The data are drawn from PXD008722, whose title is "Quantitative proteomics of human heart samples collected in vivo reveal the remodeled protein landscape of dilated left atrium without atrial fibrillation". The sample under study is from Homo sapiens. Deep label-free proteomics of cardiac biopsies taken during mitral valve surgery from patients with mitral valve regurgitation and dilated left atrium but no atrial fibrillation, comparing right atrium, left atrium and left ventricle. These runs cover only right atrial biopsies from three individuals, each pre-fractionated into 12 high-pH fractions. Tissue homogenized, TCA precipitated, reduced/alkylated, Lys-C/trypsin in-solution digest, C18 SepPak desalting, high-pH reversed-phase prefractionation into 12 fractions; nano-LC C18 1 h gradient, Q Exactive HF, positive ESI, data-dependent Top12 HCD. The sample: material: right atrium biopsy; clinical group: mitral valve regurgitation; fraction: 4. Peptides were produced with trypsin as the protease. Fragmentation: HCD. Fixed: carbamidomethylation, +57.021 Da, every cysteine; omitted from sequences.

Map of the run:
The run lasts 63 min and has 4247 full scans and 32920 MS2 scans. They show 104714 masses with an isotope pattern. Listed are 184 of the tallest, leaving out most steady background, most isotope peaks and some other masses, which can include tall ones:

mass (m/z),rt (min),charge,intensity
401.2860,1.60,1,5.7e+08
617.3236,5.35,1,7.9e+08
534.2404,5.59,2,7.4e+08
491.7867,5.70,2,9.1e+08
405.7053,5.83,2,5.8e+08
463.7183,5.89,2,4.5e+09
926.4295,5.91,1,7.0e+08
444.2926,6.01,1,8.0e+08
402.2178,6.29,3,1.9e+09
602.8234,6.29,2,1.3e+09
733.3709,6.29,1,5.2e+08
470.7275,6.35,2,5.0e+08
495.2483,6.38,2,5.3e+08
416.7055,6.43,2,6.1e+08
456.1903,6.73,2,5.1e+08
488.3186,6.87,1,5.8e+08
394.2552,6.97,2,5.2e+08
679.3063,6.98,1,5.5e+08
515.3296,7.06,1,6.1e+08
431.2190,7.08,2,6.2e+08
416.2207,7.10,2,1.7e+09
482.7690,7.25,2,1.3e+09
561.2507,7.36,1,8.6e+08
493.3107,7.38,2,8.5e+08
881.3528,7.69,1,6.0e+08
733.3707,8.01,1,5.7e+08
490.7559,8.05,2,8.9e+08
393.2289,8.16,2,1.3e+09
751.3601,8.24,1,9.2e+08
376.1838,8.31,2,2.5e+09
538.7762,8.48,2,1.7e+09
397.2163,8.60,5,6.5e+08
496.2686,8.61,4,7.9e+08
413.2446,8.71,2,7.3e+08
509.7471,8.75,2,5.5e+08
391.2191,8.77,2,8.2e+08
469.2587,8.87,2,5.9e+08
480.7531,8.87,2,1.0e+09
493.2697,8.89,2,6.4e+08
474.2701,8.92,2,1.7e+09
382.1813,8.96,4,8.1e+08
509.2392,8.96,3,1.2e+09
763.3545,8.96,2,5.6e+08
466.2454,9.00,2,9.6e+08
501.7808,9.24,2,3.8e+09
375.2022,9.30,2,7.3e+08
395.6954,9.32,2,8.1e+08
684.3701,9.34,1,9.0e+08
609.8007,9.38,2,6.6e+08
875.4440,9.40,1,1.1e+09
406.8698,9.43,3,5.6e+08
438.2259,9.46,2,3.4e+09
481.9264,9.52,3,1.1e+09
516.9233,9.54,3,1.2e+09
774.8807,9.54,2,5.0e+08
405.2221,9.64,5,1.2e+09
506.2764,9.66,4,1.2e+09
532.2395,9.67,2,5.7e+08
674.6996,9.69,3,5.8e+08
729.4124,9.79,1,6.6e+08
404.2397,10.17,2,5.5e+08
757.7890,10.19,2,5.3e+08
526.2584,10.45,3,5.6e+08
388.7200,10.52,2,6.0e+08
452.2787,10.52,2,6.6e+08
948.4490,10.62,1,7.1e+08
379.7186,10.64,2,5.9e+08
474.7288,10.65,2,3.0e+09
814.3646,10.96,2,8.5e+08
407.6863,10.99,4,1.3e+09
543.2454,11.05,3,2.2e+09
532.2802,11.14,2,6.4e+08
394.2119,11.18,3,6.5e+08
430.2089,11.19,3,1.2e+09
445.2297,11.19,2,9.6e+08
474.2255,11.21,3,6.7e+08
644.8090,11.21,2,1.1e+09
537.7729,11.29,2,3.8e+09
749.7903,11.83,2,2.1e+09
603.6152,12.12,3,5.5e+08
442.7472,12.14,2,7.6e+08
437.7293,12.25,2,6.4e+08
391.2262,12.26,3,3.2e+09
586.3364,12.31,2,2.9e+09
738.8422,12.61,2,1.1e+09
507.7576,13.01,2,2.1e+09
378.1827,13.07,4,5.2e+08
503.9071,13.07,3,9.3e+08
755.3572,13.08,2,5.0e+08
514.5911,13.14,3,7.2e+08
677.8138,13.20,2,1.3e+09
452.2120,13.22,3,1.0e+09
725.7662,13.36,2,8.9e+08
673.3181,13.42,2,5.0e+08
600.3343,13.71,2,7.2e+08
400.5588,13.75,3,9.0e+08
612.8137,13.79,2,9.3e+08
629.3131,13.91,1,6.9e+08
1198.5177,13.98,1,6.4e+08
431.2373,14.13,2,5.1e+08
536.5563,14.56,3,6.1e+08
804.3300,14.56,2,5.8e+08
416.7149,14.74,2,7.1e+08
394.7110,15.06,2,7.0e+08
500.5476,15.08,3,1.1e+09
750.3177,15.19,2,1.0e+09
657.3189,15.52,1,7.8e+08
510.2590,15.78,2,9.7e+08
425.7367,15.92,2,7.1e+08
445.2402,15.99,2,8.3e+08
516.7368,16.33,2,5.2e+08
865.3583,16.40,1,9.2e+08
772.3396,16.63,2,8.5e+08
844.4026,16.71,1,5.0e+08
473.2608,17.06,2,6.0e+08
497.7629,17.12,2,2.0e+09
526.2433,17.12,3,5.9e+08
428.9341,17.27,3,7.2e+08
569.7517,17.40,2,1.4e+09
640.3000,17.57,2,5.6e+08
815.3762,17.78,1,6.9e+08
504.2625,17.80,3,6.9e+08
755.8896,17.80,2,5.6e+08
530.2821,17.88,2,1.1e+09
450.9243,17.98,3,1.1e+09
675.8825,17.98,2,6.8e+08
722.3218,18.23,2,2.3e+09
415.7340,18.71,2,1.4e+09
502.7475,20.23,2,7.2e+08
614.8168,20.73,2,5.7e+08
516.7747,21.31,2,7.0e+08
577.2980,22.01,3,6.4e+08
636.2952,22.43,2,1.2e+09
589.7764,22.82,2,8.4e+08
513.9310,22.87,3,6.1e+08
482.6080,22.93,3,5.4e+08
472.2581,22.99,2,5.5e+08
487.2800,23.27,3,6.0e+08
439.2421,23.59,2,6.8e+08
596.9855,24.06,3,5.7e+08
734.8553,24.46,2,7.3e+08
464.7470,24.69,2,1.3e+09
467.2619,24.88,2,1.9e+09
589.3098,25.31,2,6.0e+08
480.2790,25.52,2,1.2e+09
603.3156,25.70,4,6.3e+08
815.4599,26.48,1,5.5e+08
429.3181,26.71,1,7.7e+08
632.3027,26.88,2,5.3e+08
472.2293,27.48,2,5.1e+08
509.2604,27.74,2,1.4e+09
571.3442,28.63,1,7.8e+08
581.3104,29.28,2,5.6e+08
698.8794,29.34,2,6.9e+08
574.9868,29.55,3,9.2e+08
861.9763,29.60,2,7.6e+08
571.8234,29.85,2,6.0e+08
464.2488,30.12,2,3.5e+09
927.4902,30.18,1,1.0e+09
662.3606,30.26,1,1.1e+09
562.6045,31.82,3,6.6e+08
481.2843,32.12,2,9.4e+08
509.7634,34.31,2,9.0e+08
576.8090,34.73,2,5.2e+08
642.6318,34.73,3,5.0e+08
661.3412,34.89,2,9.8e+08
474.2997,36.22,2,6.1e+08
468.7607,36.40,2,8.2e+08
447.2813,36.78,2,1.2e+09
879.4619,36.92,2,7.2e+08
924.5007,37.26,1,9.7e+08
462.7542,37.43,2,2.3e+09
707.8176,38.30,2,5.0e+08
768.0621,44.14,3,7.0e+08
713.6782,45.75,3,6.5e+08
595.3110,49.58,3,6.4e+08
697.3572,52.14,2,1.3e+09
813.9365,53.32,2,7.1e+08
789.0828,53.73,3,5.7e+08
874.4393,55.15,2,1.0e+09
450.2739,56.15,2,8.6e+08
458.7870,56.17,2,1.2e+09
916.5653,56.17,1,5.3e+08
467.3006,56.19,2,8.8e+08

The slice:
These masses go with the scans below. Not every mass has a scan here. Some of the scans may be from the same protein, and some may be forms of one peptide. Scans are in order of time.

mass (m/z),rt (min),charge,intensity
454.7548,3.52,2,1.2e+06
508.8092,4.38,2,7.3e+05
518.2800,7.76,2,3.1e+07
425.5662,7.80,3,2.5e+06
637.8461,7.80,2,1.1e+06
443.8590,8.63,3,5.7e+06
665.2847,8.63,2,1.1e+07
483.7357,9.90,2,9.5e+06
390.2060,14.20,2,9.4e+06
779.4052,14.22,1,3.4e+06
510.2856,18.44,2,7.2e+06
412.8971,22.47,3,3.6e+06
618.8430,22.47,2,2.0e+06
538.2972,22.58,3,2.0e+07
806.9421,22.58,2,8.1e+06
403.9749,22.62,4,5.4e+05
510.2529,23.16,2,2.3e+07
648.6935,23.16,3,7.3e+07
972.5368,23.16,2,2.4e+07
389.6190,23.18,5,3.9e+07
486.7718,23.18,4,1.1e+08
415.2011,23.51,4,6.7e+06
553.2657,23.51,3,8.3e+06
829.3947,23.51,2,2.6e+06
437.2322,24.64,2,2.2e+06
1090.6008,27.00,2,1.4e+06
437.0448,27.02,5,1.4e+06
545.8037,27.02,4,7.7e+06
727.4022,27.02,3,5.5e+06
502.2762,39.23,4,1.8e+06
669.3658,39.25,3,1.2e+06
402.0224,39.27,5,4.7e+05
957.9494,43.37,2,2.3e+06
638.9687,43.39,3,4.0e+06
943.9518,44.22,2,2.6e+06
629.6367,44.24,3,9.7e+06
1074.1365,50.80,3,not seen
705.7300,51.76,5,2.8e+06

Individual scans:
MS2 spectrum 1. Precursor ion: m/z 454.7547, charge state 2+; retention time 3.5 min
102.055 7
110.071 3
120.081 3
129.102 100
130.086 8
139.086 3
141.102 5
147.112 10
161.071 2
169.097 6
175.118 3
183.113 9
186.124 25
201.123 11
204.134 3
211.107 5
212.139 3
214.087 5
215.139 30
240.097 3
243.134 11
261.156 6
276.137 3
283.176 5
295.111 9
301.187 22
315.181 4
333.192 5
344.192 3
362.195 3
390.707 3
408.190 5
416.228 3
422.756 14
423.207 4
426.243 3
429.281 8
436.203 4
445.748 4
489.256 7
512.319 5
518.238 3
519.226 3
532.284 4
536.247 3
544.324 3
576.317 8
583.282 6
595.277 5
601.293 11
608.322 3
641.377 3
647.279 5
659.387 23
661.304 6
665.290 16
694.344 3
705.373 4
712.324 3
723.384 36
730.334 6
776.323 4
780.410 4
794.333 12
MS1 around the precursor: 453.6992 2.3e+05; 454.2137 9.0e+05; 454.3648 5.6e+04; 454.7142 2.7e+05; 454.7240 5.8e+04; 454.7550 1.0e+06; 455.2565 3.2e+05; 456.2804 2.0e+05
Candidates, best first:
* GKFM[Oxidation]KPGK (99%)
Assignments: imm. F (120.081), y1-H2O (129.102), y1-NH3 (130.086), y1 (147.112), b2-NH3 (169.097), b2 (186.124), y2 (204.134), y3-H2O (283.176), y3 (301.187), b3-H2O (315.181), b3 (333.192), y6²⁺ (362.195), b4-CH4SO (416.228), precursor-CH4SO²⁺ (422.756), internal KFM[Oxidation] (423.207), y7²⁺ (426.243), y4 (429.281), precursor-H2O²⁺ (445.748), y5-CH4SO (512.319), b5-CH4SO (544.324), y5 (576.317), b5 (608.322), b6-CH4SO (641.377), y6-CH4SO (659.387), b6 (705.373), y6 (723.384)
Probable second peptide in the scan: LEEQM[Oxidation]NK (2+, m/z 454.21): b2 (243.134), y2 (261.156), y3 (408.190), y4 (536.247), y5 (665.290), y6 (794.333)

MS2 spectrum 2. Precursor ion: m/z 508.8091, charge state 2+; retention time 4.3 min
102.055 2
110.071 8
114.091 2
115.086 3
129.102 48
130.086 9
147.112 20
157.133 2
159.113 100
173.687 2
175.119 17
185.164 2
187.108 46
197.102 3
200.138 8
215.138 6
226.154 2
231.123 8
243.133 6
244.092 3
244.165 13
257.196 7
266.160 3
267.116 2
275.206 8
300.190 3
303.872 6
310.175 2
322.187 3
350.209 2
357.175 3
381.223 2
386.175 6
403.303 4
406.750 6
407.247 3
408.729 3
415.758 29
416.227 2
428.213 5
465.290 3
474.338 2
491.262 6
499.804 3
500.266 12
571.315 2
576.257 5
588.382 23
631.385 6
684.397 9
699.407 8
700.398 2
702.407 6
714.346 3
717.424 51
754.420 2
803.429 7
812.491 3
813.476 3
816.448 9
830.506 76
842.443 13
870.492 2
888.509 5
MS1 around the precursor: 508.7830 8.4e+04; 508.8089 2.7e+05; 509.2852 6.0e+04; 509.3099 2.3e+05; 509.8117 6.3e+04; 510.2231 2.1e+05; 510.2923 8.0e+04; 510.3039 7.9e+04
Candidates, best first:
* SVIENAKKK (99%)
Assignments: imm. E (102.055), y1-H2O (129.102), y1-NH3 (130.086), y1 (147.112), a2 (159.113), b2 (187.108), internal AK (200.138), internal IE-CO (215.138), internal IE (243.133), internal EN (244.092), y2-H2O (257.196), y2 (275.206), b3 (300.190), y6-H2O²⁺ (350.209), internal IEN (357.175), y3 (403.303), y7-H2O²⁺ (406.750), y7-NH3²⁺ (407.247), y7²⁺ (415.758), internal IENA (428.213), y8²⁺ (465.290), y4 (474.338), precursor-H2O²⁺ (499.804), y5 (588.382), y6-H2O (699.407), y6-NH3 (700.398), y6 (717.424), y7-H2O (812.491), y7-NH3 (813.476), y7 (830.506), b8 (870.492)

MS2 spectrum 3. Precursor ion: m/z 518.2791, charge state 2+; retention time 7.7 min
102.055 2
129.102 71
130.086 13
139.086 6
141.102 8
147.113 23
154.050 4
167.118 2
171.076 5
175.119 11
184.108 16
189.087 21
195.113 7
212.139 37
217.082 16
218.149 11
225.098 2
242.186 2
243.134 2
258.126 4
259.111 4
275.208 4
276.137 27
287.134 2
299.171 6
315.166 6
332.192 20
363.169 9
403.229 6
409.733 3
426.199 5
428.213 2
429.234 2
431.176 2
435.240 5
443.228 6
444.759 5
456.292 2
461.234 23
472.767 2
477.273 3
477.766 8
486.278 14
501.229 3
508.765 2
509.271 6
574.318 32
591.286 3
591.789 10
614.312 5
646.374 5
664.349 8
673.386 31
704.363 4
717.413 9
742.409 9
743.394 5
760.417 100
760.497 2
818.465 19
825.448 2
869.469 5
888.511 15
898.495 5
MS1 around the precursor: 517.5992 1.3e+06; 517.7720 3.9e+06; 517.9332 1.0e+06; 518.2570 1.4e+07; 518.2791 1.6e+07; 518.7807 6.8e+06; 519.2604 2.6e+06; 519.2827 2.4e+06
Candidates, best first:
* M[Oxidation]KSVIENAK (99%)
Assignments: imm. E (102.055), y1-H2O (129.102), y1-NH3 (130.086), y1 (147.113), b2-CH4SO (212.139), y2 (218.149), internal IE (243.134), b2-H2O (258.126), b2-NH3 (259.111), b2 (276.137), b3-CH4SO (299.171), y3-NH3 (315.166), y3 (332.192), b3 (363.169), internal IENA (428.213), internal SVIE (429.234), y4-H2O (443.228), y8²⁺ (444.759), y4 (461.234), precursor-CH4SO²⁺ (486.278), precursor-H2O²⁺ (509.271), y5 (574.318), y6 (673.386), b6 (704.363), y7-H2O (742.409), y7-NH3 (743.394), y7 (760.417), b8-CH4SO (825.448), y8 (888.511)

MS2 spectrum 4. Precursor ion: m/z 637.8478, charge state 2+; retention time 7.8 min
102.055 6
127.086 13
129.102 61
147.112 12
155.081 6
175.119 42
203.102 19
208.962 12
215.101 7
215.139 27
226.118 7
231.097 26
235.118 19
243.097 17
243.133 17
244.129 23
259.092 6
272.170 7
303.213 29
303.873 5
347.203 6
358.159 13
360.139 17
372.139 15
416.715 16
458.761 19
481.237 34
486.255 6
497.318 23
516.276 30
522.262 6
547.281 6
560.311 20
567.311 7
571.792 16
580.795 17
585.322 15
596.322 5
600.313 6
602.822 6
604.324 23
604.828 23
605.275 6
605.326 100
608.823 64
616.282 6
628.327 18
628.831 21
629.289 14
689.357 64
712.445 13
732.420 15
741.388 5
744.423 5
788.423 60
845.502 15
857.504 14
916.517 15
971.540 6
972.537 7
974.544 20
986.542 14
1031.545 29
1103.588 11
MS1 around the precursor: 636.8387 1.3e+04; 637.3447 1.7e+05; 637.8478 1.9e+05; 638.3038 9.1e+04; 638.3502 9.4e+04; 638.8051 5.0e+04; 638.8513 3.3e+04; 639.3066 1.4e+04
Candidates, best first:
* LEDKVEQEKR picked at isotope +1 (90%)
Assignments: imm. E (102.055), y1 (175.119), a2 (215.139), b2 (243.133), y2 (303.213), b3 (358.159), y7²⁺ (458.761), b4 (486.255), y8²⁺ (516.276), y4 (560.311), b5-H2O (567.311), y9-H2O²⁺ (571.792), y9²⁺ (580.795), b5 (585.322), precursor-H2O²⁺ (628.327), precursor-NH3²⁺ (628.831), y5 (689.357), y6 (788.423), y7 (916.517), y8 (1031.545)

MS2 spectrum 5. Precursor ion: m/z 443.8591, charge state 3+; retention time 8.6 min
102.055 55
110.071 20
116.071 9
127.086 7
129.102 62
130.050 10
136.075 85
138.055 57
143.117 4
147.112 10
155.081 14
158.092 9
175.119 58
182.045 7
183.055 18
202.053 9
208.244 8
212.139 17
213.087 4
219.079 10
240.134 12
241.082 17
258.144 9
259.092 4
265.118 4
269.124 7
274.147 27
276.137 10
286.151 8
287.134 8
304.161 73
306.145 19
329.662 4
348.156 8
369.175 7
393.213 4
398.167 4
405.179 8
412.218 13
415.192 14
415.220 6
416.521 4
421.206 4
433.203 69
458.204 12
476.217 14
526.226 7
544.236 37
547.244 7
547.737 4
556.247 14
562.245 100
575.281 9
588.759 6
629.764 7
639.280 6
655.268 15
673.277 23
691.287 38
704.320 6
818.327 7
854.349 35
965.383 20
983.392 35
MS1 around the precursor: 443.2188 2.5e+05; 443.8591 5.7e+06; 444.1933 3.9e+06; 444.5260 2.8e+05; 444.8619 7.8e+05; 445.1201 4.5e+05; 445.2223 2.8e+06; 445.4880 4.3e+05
Candidates, best first:
* AM[Oxidation]KEYEEEER (99%)
Assignments: imm. E (102.055), imm. Y (136.075), b2-CH4SO (155.081), y1-NH3 (158.092), y1 (175.119), b2 (219.079), internal KE-H2O (240.134), internal EE-H2O (241.082), internal KE (258.144), internal EE (259.092), internal M[Oxidation]K (276.137), y2-H2O (286.151), y2-NH3 (287.134), y2 (304.161), internal M[Oxidation]KE (405.179), b4-CH4SO (412.218), y3-H2O (415.192), internal KEY (421.206), y3 (433.203), b4-H2O (458.204), b4 (476.217), y4-H2O (544.236), y8-H2O²⁺ (547.244), y8-NH3²⁺ (547.737), y8²⁺ (556.247), y4 (562.245), b5-CH4SO (575.281), y9²⁺ (629.764), b5 (639.280), y5-H2O (673.277), y5 (691.287), b6-CH4SO (704.320), y6 (854.349), y7-H2O (965.383), y7 (983.392)

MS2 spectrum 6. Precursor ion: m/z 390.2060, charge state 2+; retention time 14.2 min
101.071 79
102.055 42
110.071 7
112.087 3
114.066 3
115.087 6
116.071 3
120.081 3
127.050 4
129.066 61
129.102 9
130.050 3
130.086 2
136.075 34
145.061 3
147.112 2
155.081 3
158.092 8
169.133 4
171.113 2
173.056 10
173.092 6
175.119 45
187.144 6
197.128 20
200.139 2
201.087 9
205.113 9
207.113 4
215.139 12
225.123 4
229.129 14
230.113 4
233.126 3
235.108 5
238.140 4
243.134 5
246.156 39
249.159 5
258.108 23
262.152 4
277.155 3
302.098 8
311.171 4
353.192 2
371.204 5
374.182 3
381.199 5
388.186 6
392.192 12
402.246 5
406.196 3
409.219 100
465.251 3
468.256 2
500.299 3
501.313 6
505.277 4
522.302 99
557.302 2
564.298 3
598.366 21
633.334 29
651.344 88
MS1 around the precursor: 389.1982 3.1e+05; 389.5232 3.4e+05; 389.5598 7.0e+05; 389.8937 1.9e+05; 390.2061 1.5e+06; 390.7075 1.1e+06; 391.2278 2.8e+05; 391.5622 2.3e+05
Candidates, best first:
* GAELYAR (99%)
Assignments: a2 (101.071), imm. E (102.055), imm. R-NH3 (112.087), b2 (129.066), imm. Y (136.075), y1-NH3 (158.092), internal AE-CO (173.092), y1 (175.119), internal AE (201.087), internal YA-CO (207.113), internal EL-CO (215.139), internal EL-H2O (225.123), y2-NH3 (229.129), a3 (230.113), internal YA (235.108), internal EL (243.134), y2 (246.156), internal LY-CO (249.159), b3 (258.108), internal LY (277.155), precursor-H2O²⁺ (381.199), internal ELY-H2O (388.186), y3-NH3 (392.192), internal ELY (406.196), y3 (409.219), y4-NH3 (505.277), y4 (522.302), y5-H2O (633.334), y5 (651.344)
Probable second peptide in the scan: NKQPTPVNIR (3+, m/z 389.56): b3 (371.204), y3 (402.246), b4 (468.256), y4 (501.313), y5 (598.366)

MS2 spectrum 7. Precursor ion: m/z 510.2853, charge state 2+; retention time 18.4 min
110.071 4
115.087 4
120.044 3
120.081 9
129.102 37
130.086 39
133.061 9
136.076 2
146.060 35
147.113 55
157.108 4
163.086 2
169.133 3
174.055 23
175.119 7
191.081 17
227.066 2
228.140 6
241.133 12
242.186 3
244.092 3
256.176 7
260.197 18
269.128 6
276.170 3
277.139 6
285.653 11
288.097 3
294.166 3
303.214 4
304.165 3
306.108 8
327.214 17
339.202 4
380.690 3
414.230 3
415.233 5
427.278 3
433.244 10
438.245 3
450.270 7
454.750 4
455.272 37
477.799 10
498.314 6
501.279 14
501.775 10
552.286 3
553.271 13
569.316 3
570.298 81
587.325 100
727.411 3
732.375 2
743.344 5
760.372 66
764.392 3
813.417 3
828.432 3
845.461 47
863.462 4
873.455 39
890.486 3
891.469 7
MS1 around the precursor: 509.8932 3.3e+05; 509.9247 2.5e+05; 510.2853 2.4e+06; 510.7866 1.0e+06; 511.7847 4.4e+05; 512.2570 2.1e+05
Candidates, best first:
* RVAQDW[Trp->Kynurenin]LK (90%)
Assignments: y1-H2O (129.102), y1-NH3 (130.086), y1 (147.113), b4²⁺ (228.140), y2-H2O (242.186), internal QD (244.092), b2 (256.176), y2 (260.197), internal W[Trp->Kynurenin]L-CO (276.170), b5-NH3²⁺ (277.139), b5²⁺ (285.653), internal W[Trp->Kynurenin]L (304.165), internal DW[Trp->Kynurenin] (306.108), b3 (327.214), b6²⁺ (380.690), a4 (427.278), y3-NH3 (433.244), b4-NH3 (438.245), y3 (450.270), b4 (455.272), precursor-H2O²⁺ (501.279), precursor-NH3²⁺ (501.775), b5-H2O (552.286), b5-NH3 (553.271), b5 (570.298), a6 (732.375), b6-NH3 (743.344), b6 (760.372), y6 (764.392), a7 (845.461), y7 (863.462), b7 (873.455)

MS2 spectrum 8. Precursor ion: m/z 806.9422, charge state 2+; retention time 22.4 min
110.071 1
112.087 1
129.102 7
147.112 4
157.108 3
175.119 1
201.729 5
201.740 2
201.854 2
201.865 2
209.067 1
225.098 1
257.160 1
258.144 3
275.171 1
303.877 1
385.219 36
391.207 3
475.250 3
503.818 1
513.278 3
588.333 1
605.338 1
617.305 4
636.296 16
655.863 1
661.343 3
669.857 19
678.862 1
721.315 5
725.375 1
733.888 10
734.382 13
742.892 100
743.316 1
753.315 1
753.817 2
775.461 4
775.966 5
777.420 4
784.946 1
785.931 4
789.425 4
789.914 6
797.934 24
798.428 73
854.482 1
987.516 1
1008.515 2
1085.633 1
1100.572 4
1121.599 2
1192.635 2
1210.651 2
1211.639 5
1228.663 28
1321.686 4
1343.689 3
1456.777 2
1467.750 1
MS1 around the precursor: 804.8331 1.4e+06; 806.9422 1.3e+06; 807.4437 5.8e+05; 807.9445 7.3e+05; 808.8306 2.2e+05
Candidates, best first:
* RIDQLNRELAEQK (99%)
Assignments: imm. R-NH3 (112.087), y1-H2O (129.102), y1 (147.112), y2-H2O (257.160), y2-NH3 (258.144), y2 (275.171), b3 (385.219), y4 (475.250), b4 (513.278), y5 (588.333), b10²⁺ (605.338), b11-NH3²⁺ (661.343), b11²⁺ (669.857), b12-NH3²⁺ (725.375), b12²⁺ (733.888), precursor-H2O²⁺ (797.934), precursor-NH3²⁺ (798.428), y8 (987.516), b8-NH3 (1008.515), b9-NH3 (1121.599), b10-NH3 (1192.635), y10-H2O (1210.651), y10-NH3 (1211.639), y10 (1228.663), b11-NH3 (1321.686), y11 (1343.689), y12 (1456.777)

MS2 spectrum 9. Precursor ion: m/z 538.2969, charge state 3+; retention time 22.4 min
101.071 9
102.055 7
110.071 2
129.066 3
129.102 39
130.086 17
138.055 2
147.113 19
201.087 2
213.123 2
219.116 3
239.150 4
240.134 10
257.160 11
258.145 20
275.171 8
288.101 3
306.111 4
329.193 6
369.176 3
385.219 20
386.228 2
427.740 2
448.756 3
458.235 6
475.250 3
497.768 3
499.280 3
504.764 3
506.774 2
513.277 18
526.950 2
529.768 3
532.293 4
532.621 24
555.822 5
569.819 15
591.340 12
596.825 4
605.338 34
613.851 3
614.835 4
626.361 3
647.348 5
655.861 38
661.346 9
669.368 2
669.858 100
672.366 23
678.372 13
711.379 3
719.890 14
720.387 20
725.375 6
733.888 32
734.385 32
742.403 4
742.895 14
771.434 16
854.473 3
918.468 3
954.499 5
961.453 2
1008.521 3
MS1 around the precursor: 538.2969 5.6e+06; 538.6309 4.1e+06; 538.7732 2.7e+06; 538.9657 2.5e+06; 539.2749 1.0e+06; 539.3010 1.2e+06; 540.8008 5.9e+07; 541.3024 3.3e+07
Same neutral mass as scan 8, in a different charge state and at about the same time. The peaks in common include scan 8's b3, b4, b10²⁺, b11²⁺, b12²⁺, y1, y2 and y4.
Candidates, best first:
* RIDQLNRELAEQK (99%)
Assignments: imm. Q (101.071), imm. E (102.055), y1-H2O (129.102), y1-NH3 (130.086), y1 (147.113), internal AE (201.087), y2-H2O (257.160), y2-NH3 (258.145), y2 (275.171), b3 (385.219), b7²⁺ (448.756), y4 (475.250), b8-NH3²⁺ (504.764), b4 (513.277), precursor-H2O³⁺ (532.293), precursor-NH3³⁺ (532.621), b9²⁺ (569.819), b10-NH3²⁺ (596.825), b10²⁺ (605.338), y10²⁺ (614.835), b5 (626.361), b11-NH3²⁺ (661.346), b11²⁺ (669.858), y12-H2O²⁺ (719.890), y12-H2O²⁺+i (720.387), b12-NH3²⁺ (725.375), b12²⁺ (733.888), b12²⁺+i (734.385), b8-NH3 (1008.521)

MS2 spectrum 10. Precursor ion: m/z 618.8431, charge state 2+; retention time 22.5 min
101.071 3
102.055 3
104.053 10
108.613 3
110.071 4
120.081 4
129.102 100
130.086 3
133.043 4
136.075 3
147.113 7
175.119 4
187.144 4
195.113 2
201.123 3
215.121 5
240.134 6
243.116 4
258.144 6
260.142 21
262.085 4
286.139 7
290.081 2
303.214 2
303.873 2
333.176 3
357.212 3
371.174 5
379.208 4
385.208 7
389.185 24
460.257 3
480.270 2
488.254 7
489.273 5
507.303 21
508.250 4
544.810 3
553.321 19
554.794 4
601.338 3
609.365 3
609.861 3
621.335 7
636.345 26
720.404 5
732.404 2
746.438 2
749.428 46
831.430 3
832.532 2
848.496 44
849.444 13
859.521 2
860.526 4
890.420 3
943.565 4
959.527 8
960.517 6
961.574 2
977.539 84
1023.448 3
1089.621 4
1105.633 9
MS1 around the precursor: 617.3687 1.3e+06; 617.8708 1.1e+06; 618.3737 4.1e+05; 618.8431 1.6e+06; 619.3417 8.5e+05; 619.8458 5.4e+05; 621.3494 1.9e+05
Candidates, best first:
* MKEVLEGFRK (99%)
Assignments: imm. E (102.055), imm. M (104.053), imm. F (120.081), y1-H2O (129.102), y1-NH3 (130.086), y1 (147.113), internal KE-H2O (240.134), b2-NH3 (243.116), internal KE (258.144), b2 (260.142), y2 (303.214), internal KEV (357.212), b3-H2O (371.174), b3 (389.185), a4 (460.257), y8-H2O²⁺ (480.270), b4 (488.254), y8²⁺ (489.273), y4 (507.303), y9-NH3²⁺ (544.810), y9²⁺ (553.321), b5 (601.338), y5 (636.345), y6-NH3 (732.404), y6 (749.428), y7 (848.496), y8-H2O (959.527), y8-NH3 (960.517), y8 (977.539), y9 (1105.633)

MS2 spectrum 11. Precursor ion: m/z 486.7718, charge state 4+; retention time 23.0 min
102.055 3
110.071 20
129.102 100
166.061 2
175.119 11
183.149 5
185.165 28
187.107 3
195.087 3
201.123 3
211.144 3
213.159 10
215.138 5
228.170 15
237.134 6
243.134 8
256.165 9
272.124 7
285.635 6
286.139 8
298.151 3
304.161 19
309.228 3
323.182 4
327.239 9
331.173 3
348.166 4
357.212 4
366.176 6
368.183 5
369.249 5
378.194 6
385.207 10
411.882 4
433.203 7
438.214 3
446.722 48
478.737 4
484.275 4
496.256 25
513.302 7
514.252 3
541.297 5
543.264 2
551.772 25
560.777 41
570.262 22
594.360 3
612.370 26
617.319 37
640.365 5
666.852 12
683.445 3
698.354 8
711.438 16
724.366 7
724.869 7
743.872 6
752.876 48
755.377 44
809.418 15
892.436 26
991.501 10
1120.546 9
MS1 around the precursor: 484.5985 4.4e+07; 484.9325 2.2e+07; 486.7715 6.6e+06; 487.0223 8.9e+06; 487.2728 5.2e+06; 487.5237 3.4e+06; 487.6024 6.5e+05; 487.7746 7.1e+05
Candidates, best first:
* VKVLGDVIEVHGKHEER (99%)
Assignments: imm. E (102.055), imm. H (110.071), y1 (175.119), internal VL-CO (185.165), internal HG (195.087), b2-NH3 (211.144), internal VL (213.159), internal IE-CO (215.138), b2 (228.170), internal VH (237.134), internal IE (243.134), internal GDV (272.124), y4²⁺ (285.635), internal LGD (286.139), y7³⁺ (298.151), y2 (304.161), b3-H2O (309.228), internal HGK (323.182), b3 (327.239), y8³⁺ (331.173), internal EVH-H2O (348.166), internal EVH (366.176), y6²⁺ (378.194), internal VLGD (385.207), y10³⁺ (411.882), y3 (433.203), y7²⁺ (446.722), y8²⁺ (496.256), y9-H2O²⁺ (551.772), y9²⁺ (560.777), y4 (570.262), b6-H2O (594.360), b6 (612.370), y10²⁺ (617.319), y11²⁺ (666.852), a7 (683.445), y5 (698.354), b7 (711.438), y12²⁺ (724.366), y12²⁺+i (724.869), y13-H2O²⁺ (743.872), y13²⁺ (752.876), y6 (755.377), y14²⁺ (809.418), y7 (892.436), y8 (991.501), y9 (1120.546)

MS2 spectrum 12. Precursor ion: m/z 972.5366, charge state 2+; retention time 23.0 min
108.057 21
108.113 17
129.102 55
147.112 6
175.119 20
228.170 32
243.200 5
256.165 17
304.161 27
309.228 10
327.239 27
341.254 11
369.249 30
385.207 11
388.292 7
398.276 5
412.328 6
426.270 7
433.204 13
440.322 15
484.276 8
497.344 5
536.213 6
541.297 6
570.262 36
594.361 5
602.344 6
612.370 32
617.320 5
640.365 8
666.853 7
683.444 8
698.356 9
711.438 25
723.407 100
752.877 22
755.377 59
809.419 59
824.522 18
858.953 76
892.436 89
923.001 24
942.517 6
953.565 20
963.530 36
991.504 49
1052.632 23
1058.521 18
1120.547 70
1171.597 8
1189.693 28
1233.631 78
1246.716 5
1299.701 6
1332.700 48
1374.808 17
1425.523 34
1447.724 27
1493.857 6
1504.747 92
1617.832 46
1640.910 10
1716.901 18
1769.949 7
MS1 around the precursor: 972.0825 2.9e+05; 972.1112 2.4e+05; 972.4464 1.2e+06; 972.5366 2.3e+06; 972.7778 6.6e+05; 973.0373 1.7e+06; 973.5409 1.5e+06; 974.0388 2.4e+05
The same neutral mass as scan 11, in a different charge state and at about the same time. The peaks in common include scan 11's y6, y7, y8, y9, y10²⁺, y11²⁺, y13²⁺ and y14²⁺.
Candidates, best first:
* VKVLGDVIEVHGKHEER (99%)
Assignments: y1 (175.119), b2 (228.170), y2 (304.161), b3-H2O (309.228), b3 (327.239), internal KVL (341.254), internal VLGD (385.207), internal KVLG (398.276), a4 (412.328), y3 (433.204), b4 (440.322), b5 (497.344), y4 (570.262), b6-H2O (594.361), b6 (612.370), y10²⁺ (617.320), y11²⁺ (666.853), a7 (683.444), y5 (698.356), b7 (711.438), y13²⁺ (752.877), y6 (755.377), y14²⁺ (809.419), b8 (824.522), y15²⁺ (858.953), y7 (892.436), y16²⁺ (923.001), b9 (953.565), precursor-H2O²⁺ (963.530), y8 (991.504), b10 (1052.632), y9 (1120.547), b11 (1189.693), y10 (1233.631), b12 (1246.716), y11 (1332.700), b13 (1374.808), y12 (1447.724), b14-H2O (1493.857), y13 (1504.747), y14 (1617.832), b15 (1640.910), y15 (1716.901), b16 (1769.949)

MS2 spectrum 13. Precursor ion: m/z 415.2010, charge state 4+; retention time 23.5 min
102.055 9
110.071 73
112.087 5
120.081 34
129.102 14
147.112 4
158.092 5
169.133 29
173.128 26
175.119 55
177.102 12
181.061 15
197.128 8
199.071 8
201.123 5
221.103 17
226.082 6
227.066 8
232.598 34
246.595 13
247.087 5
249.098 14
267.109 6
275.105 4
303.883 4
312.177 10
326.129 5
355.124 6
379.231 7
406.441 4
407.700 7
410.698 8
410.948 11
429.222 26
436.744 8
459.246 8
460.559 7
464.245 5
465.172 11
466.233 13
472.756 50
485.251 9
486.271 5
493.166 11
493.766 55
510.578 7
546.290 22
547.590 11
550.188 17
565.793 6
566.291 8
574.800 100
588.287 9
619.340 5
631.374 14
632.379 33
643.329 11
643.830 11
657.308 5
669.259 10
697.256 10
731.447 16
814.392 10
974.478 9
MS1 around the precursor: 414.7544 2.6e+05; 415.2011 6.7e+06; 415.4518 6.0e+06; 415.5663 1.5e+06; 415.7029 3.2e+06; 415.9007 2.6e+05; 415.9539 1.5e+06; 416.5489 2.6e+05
Candidates, best first:
* QDEHGFISREFHR (99%)
Assignments: imm. E (102.055), imm. H (110.071), imm. R-NH3 (112.087), imm. F (120.081), y1-NH3 (158.092), internal IS-CO (173.128), y1 (175.119), internal IS (201.123), b2-H2O (226.082), b2-NH3 (227.066), b4-H2O²⁺ (246.595), b4-NH3²⁺ (247.087), internal EH-H2O (249.098), internal EH (267.109), b5-H2O²⁺ (275.105), y2 (312.177), b3-H2O (355.124), y6-NH3²⁺ (407.700), precursor-H2O⁴⁺ (410.698), precursor-NH3⁴⁺ (410.948), y10³⁺ (429.222), y3 (459.246), y7-NH3²⁺ (464.245), y7²⁺ (472.756), b4-NH3 (493.166), y12³⁺ (510.578), y8²⁺ (546.290), b5-NH3 (550.188), y9-H2O²⁺ (565.793), y9-NH3²⁺ (566.291), y9²⁺ (574.800), y4 (588.287), y10²⁺ (643.329), y10²⁺+i (643.830), b6-NH3 (697.256), y6-NH3 (814.392)

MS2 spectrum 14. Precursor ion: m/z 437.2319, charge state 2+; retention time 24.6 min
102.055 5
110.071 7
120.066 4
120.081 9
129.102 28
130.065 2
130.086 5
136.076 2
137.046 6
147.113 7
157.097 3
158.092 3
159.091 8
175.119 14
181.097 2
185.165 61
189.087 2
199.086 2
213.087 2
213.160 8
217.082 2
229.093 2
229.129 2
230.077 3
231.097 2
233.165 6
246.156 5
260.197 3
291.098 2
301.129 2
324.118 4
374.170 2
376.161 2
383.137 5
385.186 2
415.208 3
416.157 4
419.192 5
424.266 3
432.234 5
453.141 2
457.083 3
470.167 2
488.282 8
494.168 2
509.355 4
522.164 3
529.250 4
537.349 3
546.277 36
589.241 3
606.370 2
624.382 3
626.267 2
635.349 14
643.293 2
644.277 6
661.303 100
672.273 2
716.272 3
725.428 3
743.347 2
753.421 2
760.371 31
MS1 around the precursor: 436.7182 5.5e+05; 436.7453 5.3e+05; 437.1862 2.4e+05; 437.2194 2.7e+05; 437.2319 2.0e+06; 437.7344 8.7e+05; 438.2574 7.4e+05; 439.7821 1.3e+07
Candidates, best first:
* LVDNWAR (99%)
Assignments: y1-NH3 (158.092), imm. W (159.091), y1 (175.119), a2 (185.165), b2 (213.160), y2-NH3 (229.129), internal DN (230.077), y2 (246.156), internal NW (301.129), y3-NH3 (415.208), internal DNW (416.157), y3 (432.234), y4-NH3 (529.250), y4 (546.277), y5-H2O (643.293), y5-NH3 (644.277), y5 (661.303), y6-NH3 (743.347), y6 (760.371)

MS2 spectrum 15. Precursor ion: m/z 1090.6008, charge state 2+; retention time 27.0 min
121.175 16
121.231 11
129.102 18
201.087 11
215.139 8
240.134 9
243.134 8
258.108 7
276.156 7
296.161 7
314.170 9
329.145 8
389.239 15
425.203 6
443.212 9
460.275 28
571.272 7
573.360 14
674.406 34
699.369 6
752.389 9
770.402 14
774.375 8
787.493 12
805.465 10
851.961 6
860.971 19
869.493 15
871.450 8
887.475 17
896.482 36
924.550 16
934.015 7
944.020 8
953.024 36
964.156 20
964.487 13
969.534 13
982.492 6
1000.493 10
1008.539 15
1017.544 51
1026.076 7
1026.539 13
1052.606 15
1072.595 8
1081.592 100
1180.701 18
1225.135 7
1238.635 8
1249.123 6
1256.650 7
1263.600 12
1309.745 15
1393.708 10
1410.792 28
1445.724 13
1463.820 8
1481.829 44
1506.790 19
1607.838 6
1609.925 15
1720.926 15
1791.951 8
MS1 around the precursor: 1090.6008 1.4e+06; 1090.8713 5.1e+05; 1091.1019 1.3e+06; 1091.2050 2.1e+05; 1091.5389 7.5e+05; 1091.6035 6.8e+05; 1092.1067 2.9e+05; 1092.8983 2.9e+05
Candidates, best first:
* ELAEQKATEKQHITLALEK (99%)
Assignments: y1-H2O (129.102), internal AE (201.087), a2 (215.139), b2 (243.134), internal EQ (258.108), y2 (276.156), b3-H2O (296.161), b3 (314.170), internal AEQ (329.145), y3 (389.239), b4-H2O (425.203), b4 (443.212), y4 (460.275), b5 (571.272), y5 (573.360), y6 (674.406), b6 (699.369), b7-H2O (752.389), b7 (770.402), y7 (787.493), y14²⁺ (805.465), b15-H2O²⁺ (851.961), b15²⁺ (860.971), y15²⁺ (869.493), b8 (871.450), b16-H2O²⁺ (887.475), b16²⁺ (896.482), y8 (924.550), y16²⁺ (934.015), b17-H2O²⁺ (944.020), b17²⁺ (953.024), y17²⁺ (969.534), b9 (1000.493), b18-H2O²⁺ (1008.539), b18²⁺ (1017.544), y18²⁺ (1026.076), y9 (1052.606), precursor-H2O²⁺ (1081.592), y10 (1180.701), b11-H2O (1238.635), b11 (1256.650), y11 (1309.745), b12 (1393.708), y12 (1410.792), y13-H2O (1463.820), y13 (1481.829), b13 (1506.790), b14 (1607.838), y14 (1609.925), b15 (1720.926), b16 (1791.951)

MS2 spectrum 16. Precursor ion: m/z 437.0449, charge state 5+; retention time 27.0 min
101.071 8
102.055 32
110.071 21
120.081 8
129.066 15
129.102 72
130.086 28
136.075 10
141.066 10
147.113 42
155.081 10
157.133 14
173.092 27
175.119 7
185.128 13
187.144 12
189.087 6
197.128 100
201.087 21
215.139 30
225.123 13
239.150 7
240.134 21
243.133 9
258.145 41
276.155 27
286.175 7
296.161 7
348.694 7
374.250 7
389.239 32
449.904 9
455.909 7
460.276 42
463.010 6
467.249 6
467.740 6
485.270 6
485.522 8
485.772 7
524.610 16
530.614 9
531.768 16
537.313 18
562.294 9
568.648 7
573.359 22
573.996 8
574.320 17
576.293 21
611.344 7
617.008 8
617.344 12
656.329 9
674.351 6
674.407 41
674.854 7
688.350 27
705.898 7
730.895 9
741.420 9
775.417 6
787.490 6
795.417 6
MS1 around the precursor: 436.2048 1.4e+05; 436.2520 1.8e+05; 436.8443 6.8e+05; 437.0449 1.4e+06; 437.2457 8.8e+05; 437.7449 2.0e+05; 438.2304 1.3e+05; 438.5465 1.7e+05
Candidates, best first:
* ELAEQKATEKQHITLALEK picked at isotope +1 (99%)
Assignments: imm. Q (101.071), a1 (102.055), imm. H (110.071), y1-H2O (129.102), y1-NH3 (130.086), y1 (147.113), internal AT-H2O (155.081), internal LA-CO (157.133), internal AT (173.092), internal LA (185.128), internal AE (201.087), a2 (215.139), b2-H2O (225.123), b2 (243.133), y2-H2O (258.145), y2 (276.155), a3 (286.175), b3-H2O (296.161), y3 (389.239), y4 (460.276), y14³⁺ (537.313), y5 (573.359), y6 (674.407), b12-H2O²⁺ (688.350), y12²⁺ (705.898), y13²⁺ (741.420), y7 (787.490), b14-H2O²⁺ (795.417)

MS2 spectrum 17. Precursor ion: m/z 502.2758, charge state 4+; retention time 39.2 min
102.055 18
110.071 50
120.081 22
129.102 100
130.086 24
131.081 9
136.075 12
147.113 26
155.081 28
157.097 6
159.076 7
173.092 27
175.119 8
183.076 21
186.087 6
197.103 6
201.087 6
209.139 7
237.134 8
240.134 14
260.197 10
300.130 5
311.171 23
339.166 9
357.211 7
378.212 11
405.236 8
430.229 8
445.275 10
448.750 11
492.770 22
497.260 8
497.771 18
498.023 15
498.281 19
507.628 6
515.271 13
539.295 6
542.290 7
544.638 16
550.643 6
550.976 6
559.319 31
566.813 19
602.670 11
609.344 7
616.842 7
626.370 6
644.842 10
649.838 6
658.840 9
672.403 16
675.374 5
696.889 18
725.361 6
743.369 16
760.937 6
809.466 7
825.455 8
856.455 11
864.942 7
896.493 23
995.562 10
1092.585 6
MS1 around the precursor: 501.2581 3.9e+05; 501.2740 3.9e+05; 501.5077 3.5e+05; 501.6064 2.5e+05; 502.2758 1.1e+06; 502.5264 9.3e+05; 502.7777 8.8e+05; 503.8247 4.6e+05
Candidates, best first:
* EAGVEKFIHVSHLNANIK (99%)
Assignments: a1 (102.055), imm. H (110.071), imm. F (120.081), y1-H2O (129.102), y1-NH3 (130.086), y1 (147.113), internal GV (157.097), a2 (173.092), b2-H2O (183.076), internal NA (186.087), b2 (201.087), internal HV-CO (209.139), internal HV (237.134), y2 (260.197), internal NAN (300.130), b4-H2O (339.166), y3-NH3 (357.211), y10³⁺ (378.212), y7²⁺ (405.236), y4 (445.275), y8²⁺ (448.750), b9-H2O²⁺ (497.260), precursor-H2O⁴⁺ (497.771), precursor-NH3⁴⁺ (498.023), y9²⁺ (498.281), y13³⁺ (507.628), y5-NH3 (542.290), y14³⁺ (550.643), y14³⁺+i (550.976), y5 (559.319), y10²⁺ (566.813), y16³⁺ (602.670), b12-H2O²⁺ (658.840), y6 (672.403), y12²⁺ (696.889), b7-H2O (743.369), y13²⁺ (760.937), y7 (809.466), y14²⁺ (825.455), b8-H2O (856.455), b16-H2O²⁺ (864.942), y8 (896.493), y9 (995.562), b10-H2O (1092.585)

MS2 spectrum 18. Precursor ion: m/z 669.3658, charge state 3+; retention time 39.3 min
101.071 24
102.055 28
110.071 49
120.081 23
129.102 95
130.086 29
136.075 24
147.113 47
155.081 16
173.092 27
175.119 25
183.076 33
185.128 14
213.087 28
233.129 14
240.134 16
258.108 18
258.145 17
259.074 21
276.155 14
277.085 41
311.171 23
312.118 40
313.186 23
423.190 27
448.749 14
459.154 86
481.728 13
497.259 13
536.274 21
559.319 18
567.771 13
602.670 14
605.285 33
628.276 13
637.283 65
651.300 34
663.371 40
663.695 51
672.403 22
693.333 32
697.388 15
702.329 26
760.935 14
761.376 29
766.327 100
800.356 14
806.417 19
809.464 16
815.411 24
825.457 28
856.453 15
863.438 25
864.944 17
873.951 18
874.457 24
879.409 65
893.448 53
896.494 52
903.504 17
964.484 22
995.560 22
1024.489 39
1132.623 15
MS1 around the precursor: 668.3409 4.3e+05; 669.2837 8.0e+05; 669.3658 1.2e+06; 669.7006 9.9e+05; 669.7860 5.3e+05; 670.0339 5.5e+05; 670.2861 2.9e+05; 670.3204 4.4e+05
The same neutral mass as scan 17, in a different charge state and at about the same time. Shared peaks include that scan's y6, y7, y8, y8²⁺, y9, y13²⁺, y14²⁺ and y16³⁺.
Candidates, best first:
* EAGVEKFIHVSHLNANIK (99%)
Assignments: a1 (102.055), imm. H (110.071), imm. F (120.081), y1-H2O (129.102), y1-NH3 (130.086), y1 (147.113), a2 (173.092), b2-H2O (183.076), b3 (258.108), y8²⁺ (448.749), b9-H2O²⁺ (497.259), y5 (559.319), y16³⁺ (602.670), precursor-NH3³⁺ (663.695), y6 (672.403), y13²⁺ (760.935), b7 (761.376), y7 (809.464), y14²⁺ (825.457), b8-H2O (856.453), b16-H2O²⁺ (864.944), b16²⁺ (873.951), b8 (874.457), y8 (896.494), y16²⁺ (903.504), y9 (995.560), y10 (1132.623)

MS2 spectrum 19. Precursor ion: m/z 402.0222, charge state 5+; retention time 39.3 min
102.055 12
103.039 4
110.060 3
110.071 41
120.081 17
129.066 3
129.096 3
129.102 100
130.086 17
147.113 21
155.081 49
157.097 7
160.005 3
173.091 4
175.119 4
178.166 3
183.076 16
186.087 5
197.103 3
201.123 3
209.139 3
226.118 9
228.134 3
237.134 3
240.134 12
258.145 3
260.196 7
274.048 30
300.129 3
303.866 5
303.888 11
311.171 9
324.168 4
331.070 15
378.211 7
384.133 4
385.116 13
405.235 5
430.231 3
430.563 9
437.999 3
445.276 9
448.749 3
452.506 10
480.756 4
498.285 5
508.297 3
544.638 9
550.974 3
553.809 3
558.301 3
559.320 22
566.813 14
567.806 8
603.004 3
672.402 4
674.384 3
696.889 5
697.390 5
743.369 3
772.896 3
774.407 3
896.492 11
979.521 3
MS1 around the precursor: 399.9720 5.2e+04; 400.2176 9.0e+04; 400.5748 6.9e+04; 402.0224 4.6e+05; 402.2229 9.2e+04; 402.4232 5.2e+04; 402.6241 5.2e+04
Same neutral mass as scan 17, at another charge and at about the same time. The peaks in common include that scan's y6, y7²⁺, y8, y8²⁺, y9²⁺, y10²⁺, y10³⁺ and y12²⁺.
Candidates, best first:
* EAGVEKFIHVSHLNANIK (99%)
Assignments: a1 (102.055), imm. H (110.071), imm. F (120.081), y1-H2O (129.102), y1-NH3 (130.086), y1 (147.113), a2 (173.091), b2-H2O (183.076), internal AGV (228.134), y2 (260.196), internal NAN (300.129), internal HVS (324.168), y10³⁺ (378.211), y7²⁺ (405.235), y4 (445.276), y8²⁺ (448.749), y9²⁺ (498.285), y10-NH3²⁺ (558.301), y5 (559.320), y10²⁺ (566.813), y6 (672.402), y12²⁺ (696.889), y12²⁺+i (697.390), b7-H2O (743.369), b14-NH3²⁺ (772.896), y8 (896.492)

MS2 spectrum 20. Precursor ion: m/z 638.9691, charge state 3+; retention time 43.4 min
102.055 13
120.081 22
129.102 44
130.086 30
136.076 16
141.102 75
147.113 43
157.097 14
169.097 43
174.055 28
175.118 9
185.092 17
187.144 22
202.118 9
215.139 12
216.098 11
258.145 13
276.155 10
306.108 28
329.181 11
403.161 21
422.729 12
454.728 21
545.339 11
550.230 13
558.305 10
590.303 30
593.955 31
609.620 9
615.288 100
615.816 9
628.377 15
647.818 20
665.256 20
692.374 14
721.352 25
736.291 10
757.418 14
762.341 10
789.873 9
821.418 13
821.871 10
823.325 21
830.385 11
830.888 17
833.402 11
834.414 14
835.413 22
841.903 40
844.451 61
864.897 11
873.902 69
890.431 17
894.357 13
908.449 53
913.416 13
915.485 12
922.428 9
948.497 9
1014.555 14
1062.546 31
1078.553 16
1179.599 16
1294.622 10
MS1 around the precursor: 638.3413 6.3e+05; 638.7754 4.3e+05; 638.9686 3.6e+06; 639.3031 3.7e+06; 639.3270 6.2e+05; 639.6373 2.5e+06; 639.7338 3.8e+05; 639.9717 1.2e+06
Candidates, best first:
* APSW[Dioxidation]FDTGLSEM[Oxidation]RLEK (90%)
Assignments: imm. E (102.055), imm. F (120.081), y1-H2O (129.102), y1-NH3 (130.086), a2 (141.102), y1 (147.113), internal PS-CO (157.097), b2 (169.097), internal PS (185.092), y2-H2O (258.145), y2 (276.155), internal SW[Dioxidation] (306.108), internal PSW[Dioxidation] (403.161), y7-CH4SO²⁺ (422.729), y7²⁺ (454.728), y4 (545.339), internal PSW[Dioxidation]F (550.230), y10-CH4SO²⁺ (558.305), y10²⁺ (590.303), y15³⁺ (615.288), y11-CH4SO²⁺ (615.816), y5-CH4SO (628.377), y11²⁺ (647.818), internal PSW[Dioxidation]FD (665.256), y5 (692.374), y12²⁺ (721.352), b6 (736.291), y6-CH4SO (757.418), y6 (821.418), y13-NH3²⁺ (821.871), y13²⁺ (830.385), y13²⁺+i (830.888), y14-CH4SO²⁺ (841.903), y7-CH4SO (844.451), y14-H2O²⁺ (864.897), y14²⁺ (873.902), y7-H2O (890.431), b8 (894.357), y7 (908.449), y15-H2O²⁺ (913.416), y15²⁺ (922.428), y9-CH4SO (1014.555), y9 (1078.553), y10 (1179.599), y11 (1294.622)

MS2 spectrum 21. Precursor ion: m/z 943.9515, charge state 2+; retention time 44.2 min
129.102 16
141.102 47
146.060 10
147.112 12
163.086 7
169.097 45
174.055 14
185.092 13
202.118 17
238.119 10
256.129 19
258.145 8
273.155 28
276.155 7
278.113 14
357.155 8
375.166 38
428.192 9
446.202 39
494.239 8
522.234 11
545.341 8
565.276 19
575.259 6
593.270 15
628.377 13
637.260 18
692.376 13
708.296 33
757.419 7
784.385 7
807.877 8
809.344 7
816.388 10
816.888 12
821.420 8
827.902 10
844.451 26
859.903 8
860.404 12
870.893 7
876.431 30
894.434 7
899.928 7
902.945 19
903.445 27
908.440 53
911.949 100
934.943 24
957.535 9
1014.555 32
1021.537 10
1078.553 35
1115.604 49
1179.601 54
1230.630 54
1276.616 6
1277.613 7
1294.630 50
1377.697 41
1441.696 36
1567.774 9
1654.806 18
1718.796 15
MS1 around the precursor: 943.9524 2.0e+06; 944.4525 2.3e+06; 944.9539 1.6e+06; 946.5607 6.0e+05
Compared with scan 20, the neutral mass is about 28.00 Da lighter. The peaks in common include scan 20's y2, y4, y5, y6, y7, y9, y10 and y11. Shifted by that mass, divided by the ion's charge: scan 20's b6 to 708.296, y13²⁺ to 816.388, y14²⁺ to 859.903.
Candidates, best first:
* APSW[Trp->Kynurenin]FDTGLSEM[Oxidation]RLEK (90%)
Assignments: y1-H2O (129.102), a2 (141.102), y1 (147.112), b2 (169.097), internal PS (185.092), b3-H2O (238.119), b3 (256.129), y2-H2O (258.145), y2 (276.155), internal SW[Trp->Kynurenin] (278.113), internal PSW[Trp->Kynurenin]-H2O (357.155), internal PSW[Trp->Kynurenin] (375.166), b4-H2O (428.192), b4 (446.202), internal PSW[Trp->Kynurenin]F (522.234), y4 (545.341), a5 (565.276), b5-H2O (575.259), b5 (593.270), y5-CH4SO (628.377), internal PSW[Trp->Kynurenin]FD (637.260), y5 (692.376), b6 (708.296), y6-CH4SO (757.419), y13-CH4SO²⁺ (784.385), y13-NH3²⁺ (807.877), b7 (809.344), y13²⁺ (816.388), y13²⁺+i (816.888), y6 (821.420), y14-CH4SO²⁺ (827.902), y7-CH4SO (844.451), y14²⁺ (859.903), y14²⁺+i (860.404), b15²⁺ (870.893), y7 (908.440), precursor-CH4SO²⁺ (911.949), precursor-H2O²⁺ (934.943), y8-CH4SO (957.535), y9-CH4SO (1014.555), y8 (1021.537), y9 (1078.553), y10-CH4SO (1115.604), y10 (1179.601), y11-CH4SO (1230.630), y11-H2O (1276.616), y11-H2O+i (1277.613), y11 (1294.630), y12-CH4SO (1377.697), y12 (1441.696), y13-CH4SO (1567.774), y14-CH4SO (1654.806), y14 (1718.796)

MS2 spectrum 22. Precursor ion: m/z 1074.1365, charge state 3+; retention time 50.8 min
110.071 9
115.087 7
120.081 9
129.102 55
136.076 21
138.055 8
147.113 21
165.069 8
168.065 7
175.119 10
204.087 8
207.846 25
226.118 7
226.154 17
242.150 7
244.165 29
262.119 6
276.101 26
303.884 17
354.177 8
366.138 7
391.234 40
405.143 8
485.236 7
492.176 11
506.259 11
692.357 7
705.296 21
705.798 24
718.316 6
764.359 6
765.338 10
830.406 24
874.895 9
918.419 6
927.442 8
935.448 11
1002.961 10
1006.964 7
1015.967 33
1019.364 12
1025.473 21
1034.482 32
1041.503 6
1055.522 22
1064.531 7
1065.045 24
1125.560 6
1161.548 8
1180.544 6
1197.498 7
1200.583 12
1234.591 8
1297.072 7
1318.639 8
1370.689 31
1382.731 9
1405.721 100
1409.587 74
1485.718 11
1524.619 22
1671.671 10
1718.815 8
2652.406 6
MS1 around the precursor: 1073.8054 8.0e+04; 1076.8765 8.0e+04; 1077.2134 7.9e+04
Candidates, best first:
* M[Oxidation]QESPKLPQQSYNFDPDTCDESVDPFK picked at isotope +2 (95%)
Assignments: imm. F (120.081), y1-H2O (129.102), imm. Y (136.076), y1 (147.113), b2 (276.101), internal PQQ (354.177), y3 (391.234), b3 (405.143), b4 (492.176), y4 (506.259), y6 (692.357), y12²⁺ (705.296), y12²⁺+i (705.798), internal PQQSYN (718.316), b7 (830.406), y8-H2O (918.419), b9 (1055.522), y10 (1197.498), y12 (1409.587), y13 (1524.619), y14 (1671.671)

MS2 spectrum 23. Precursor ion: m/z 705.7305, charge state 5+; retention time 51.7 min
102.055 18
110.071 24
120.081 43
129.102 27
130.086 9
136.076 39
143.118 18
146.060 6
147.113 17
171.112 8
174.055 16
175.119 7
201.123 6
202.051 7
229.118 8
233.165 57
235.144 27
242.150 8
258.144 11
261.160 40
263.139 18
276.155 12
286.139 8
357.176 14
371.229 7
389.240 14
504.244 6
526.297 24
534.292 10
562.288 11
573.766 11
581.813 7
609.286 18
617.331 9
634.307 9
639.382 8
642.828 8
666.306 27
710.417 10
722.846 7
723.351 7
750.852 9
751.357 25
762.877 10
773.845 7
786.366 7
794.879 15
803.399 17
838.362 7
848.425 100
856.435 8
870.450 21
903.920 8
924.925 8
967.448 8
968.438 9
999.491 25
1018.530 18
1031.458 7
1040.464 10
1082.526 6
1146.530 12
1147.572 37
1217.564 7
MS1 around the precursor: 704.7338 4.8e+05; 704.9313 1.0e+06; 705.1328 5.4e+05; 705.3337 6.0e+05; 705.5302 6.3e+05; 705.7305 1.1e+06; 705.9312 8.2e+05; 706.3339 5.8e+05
Candidates, best first: no reliable match

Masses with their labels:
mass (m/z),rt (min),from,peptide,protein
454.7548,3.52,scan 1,GKFM[Oxidation]KPGK,RPL27
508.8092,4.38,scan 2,SVIENAKKK,IMMT
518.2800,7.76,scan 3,M[Oxidation]KSVIENAK,IMMT
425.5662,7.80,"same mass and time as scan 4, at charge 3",LEDKVEQEKR picked at isotope +1,GIMAP4
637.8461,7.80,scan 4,LEDKVEQEKR picked at isotope +1,GIMAP4
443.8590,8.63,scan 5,AM[Oxidation]KEYEEEER,CDC37
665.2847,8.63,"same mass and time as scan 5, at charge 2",AM[Oxidation]KEYEEEER,CDC37
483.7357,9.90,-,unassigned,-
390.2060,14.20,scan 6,GAELYAR,SYNPO
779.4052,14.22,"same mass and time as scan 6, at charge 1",GAELYAR,SYNPO
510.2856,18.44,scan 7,RVAQDW[Trp->Kynurenin]LK,IMMT
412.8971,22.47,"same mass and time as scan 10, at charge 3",MKEVLEGFRK,TACC2
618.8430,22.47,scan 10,MKEVLEGFRK,TACC2
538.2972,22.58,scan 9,RIDQLNRELAEQK,IMMT
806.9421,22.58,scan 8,RIDQLNRELAEQK,IMMT
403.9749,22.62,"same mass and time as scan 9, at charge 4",RIDQLNRELAEQK,IMMT
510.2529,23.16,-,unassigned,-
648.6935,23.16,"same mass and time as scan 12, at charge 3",VKVLGDVIEVHGKHEER,CRYAB
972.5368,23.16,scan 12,VKVLGDVIEVHGKHEER,CRYAB
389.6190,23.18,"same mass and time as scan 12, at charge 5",VKVLGDVIEVHGKHEER,CRYAB
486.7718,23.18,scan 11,VKVLGDVIEVHGKHEER,CRYAB
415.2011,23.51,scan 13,QDEHGFISREFHR,CRYAB
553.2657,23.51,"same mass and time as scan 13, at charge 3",QDEHGFISREFHR,CRYAB
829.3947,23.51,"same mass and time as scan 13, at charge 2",QDEHGFISREFHR,CRYAB
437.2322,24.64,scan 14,LVDNWAR,WNK1
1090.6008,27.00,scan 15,ELAEQKATEKQHITLALEK,IMMT
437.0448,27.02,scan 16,ELAEQKATEKQHITLALEK picked at isotope +1,IMMT
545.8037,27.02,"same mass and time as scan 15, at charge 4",ELAEQKATEKQHITLALEK,IMMT
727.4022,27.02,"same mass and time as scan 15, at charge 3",ELAEQKATEKQHITLALEK,IMMT
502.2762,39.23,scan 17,EAGVEKFIHVSHLNANIK,NDUFA9
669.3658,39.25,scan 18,EAGVEKFIHVSHLNANIK,NDUFA9
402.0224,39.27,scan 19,EAGVEKFIHVSHLNANIK,NDUFA9
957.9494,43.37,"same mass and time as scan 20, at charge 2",APSW[Dioxidation]FDTGLSEM[Oxidation]RLEK,CRYAB
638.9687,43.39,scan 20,APSW[Dioxidation]FDTGLSEM[Oxidation]RLEK,CRYAB
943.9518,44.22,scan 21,APSW[Trp->Kynurenin]FDTGLSEM[Oxidation]RLEK,CRYAB
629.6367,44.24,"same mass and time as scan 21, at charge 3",APSW[Trp->Kynurenin]FDTGLSEM[Oxidation]RLEK,CRYAB
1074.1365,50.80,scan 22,M[Oxidation]QESPKLPQQSYNFDPDTCDESVDPFK picked at isotope +2,TACC2
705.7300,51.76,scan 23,unassigned,-

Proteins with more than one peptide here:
- Scans 2, 3, 7, 8, 9, 15 and 16: 5 peptides of MICOS complex subunit MIC60 (IMMT, Q16891). These scans cover residues 305-315, 411-436 and 719-726 of its 758 residues.
- Scans 10 and 22: 2 peptides of Transforming acidic coiled-coil-containing protein 2 (TACC2, O95359). These scans cover residues 2356-2382 and 2842-2851 of its 2948 residues.
- Scans 11, 12, 13, 20 and 21: 3 peptides of Alpha-crystallin B chain (CRYAB, P02511). These scans cover residues 57-72 and 91-120 of its 175 residues.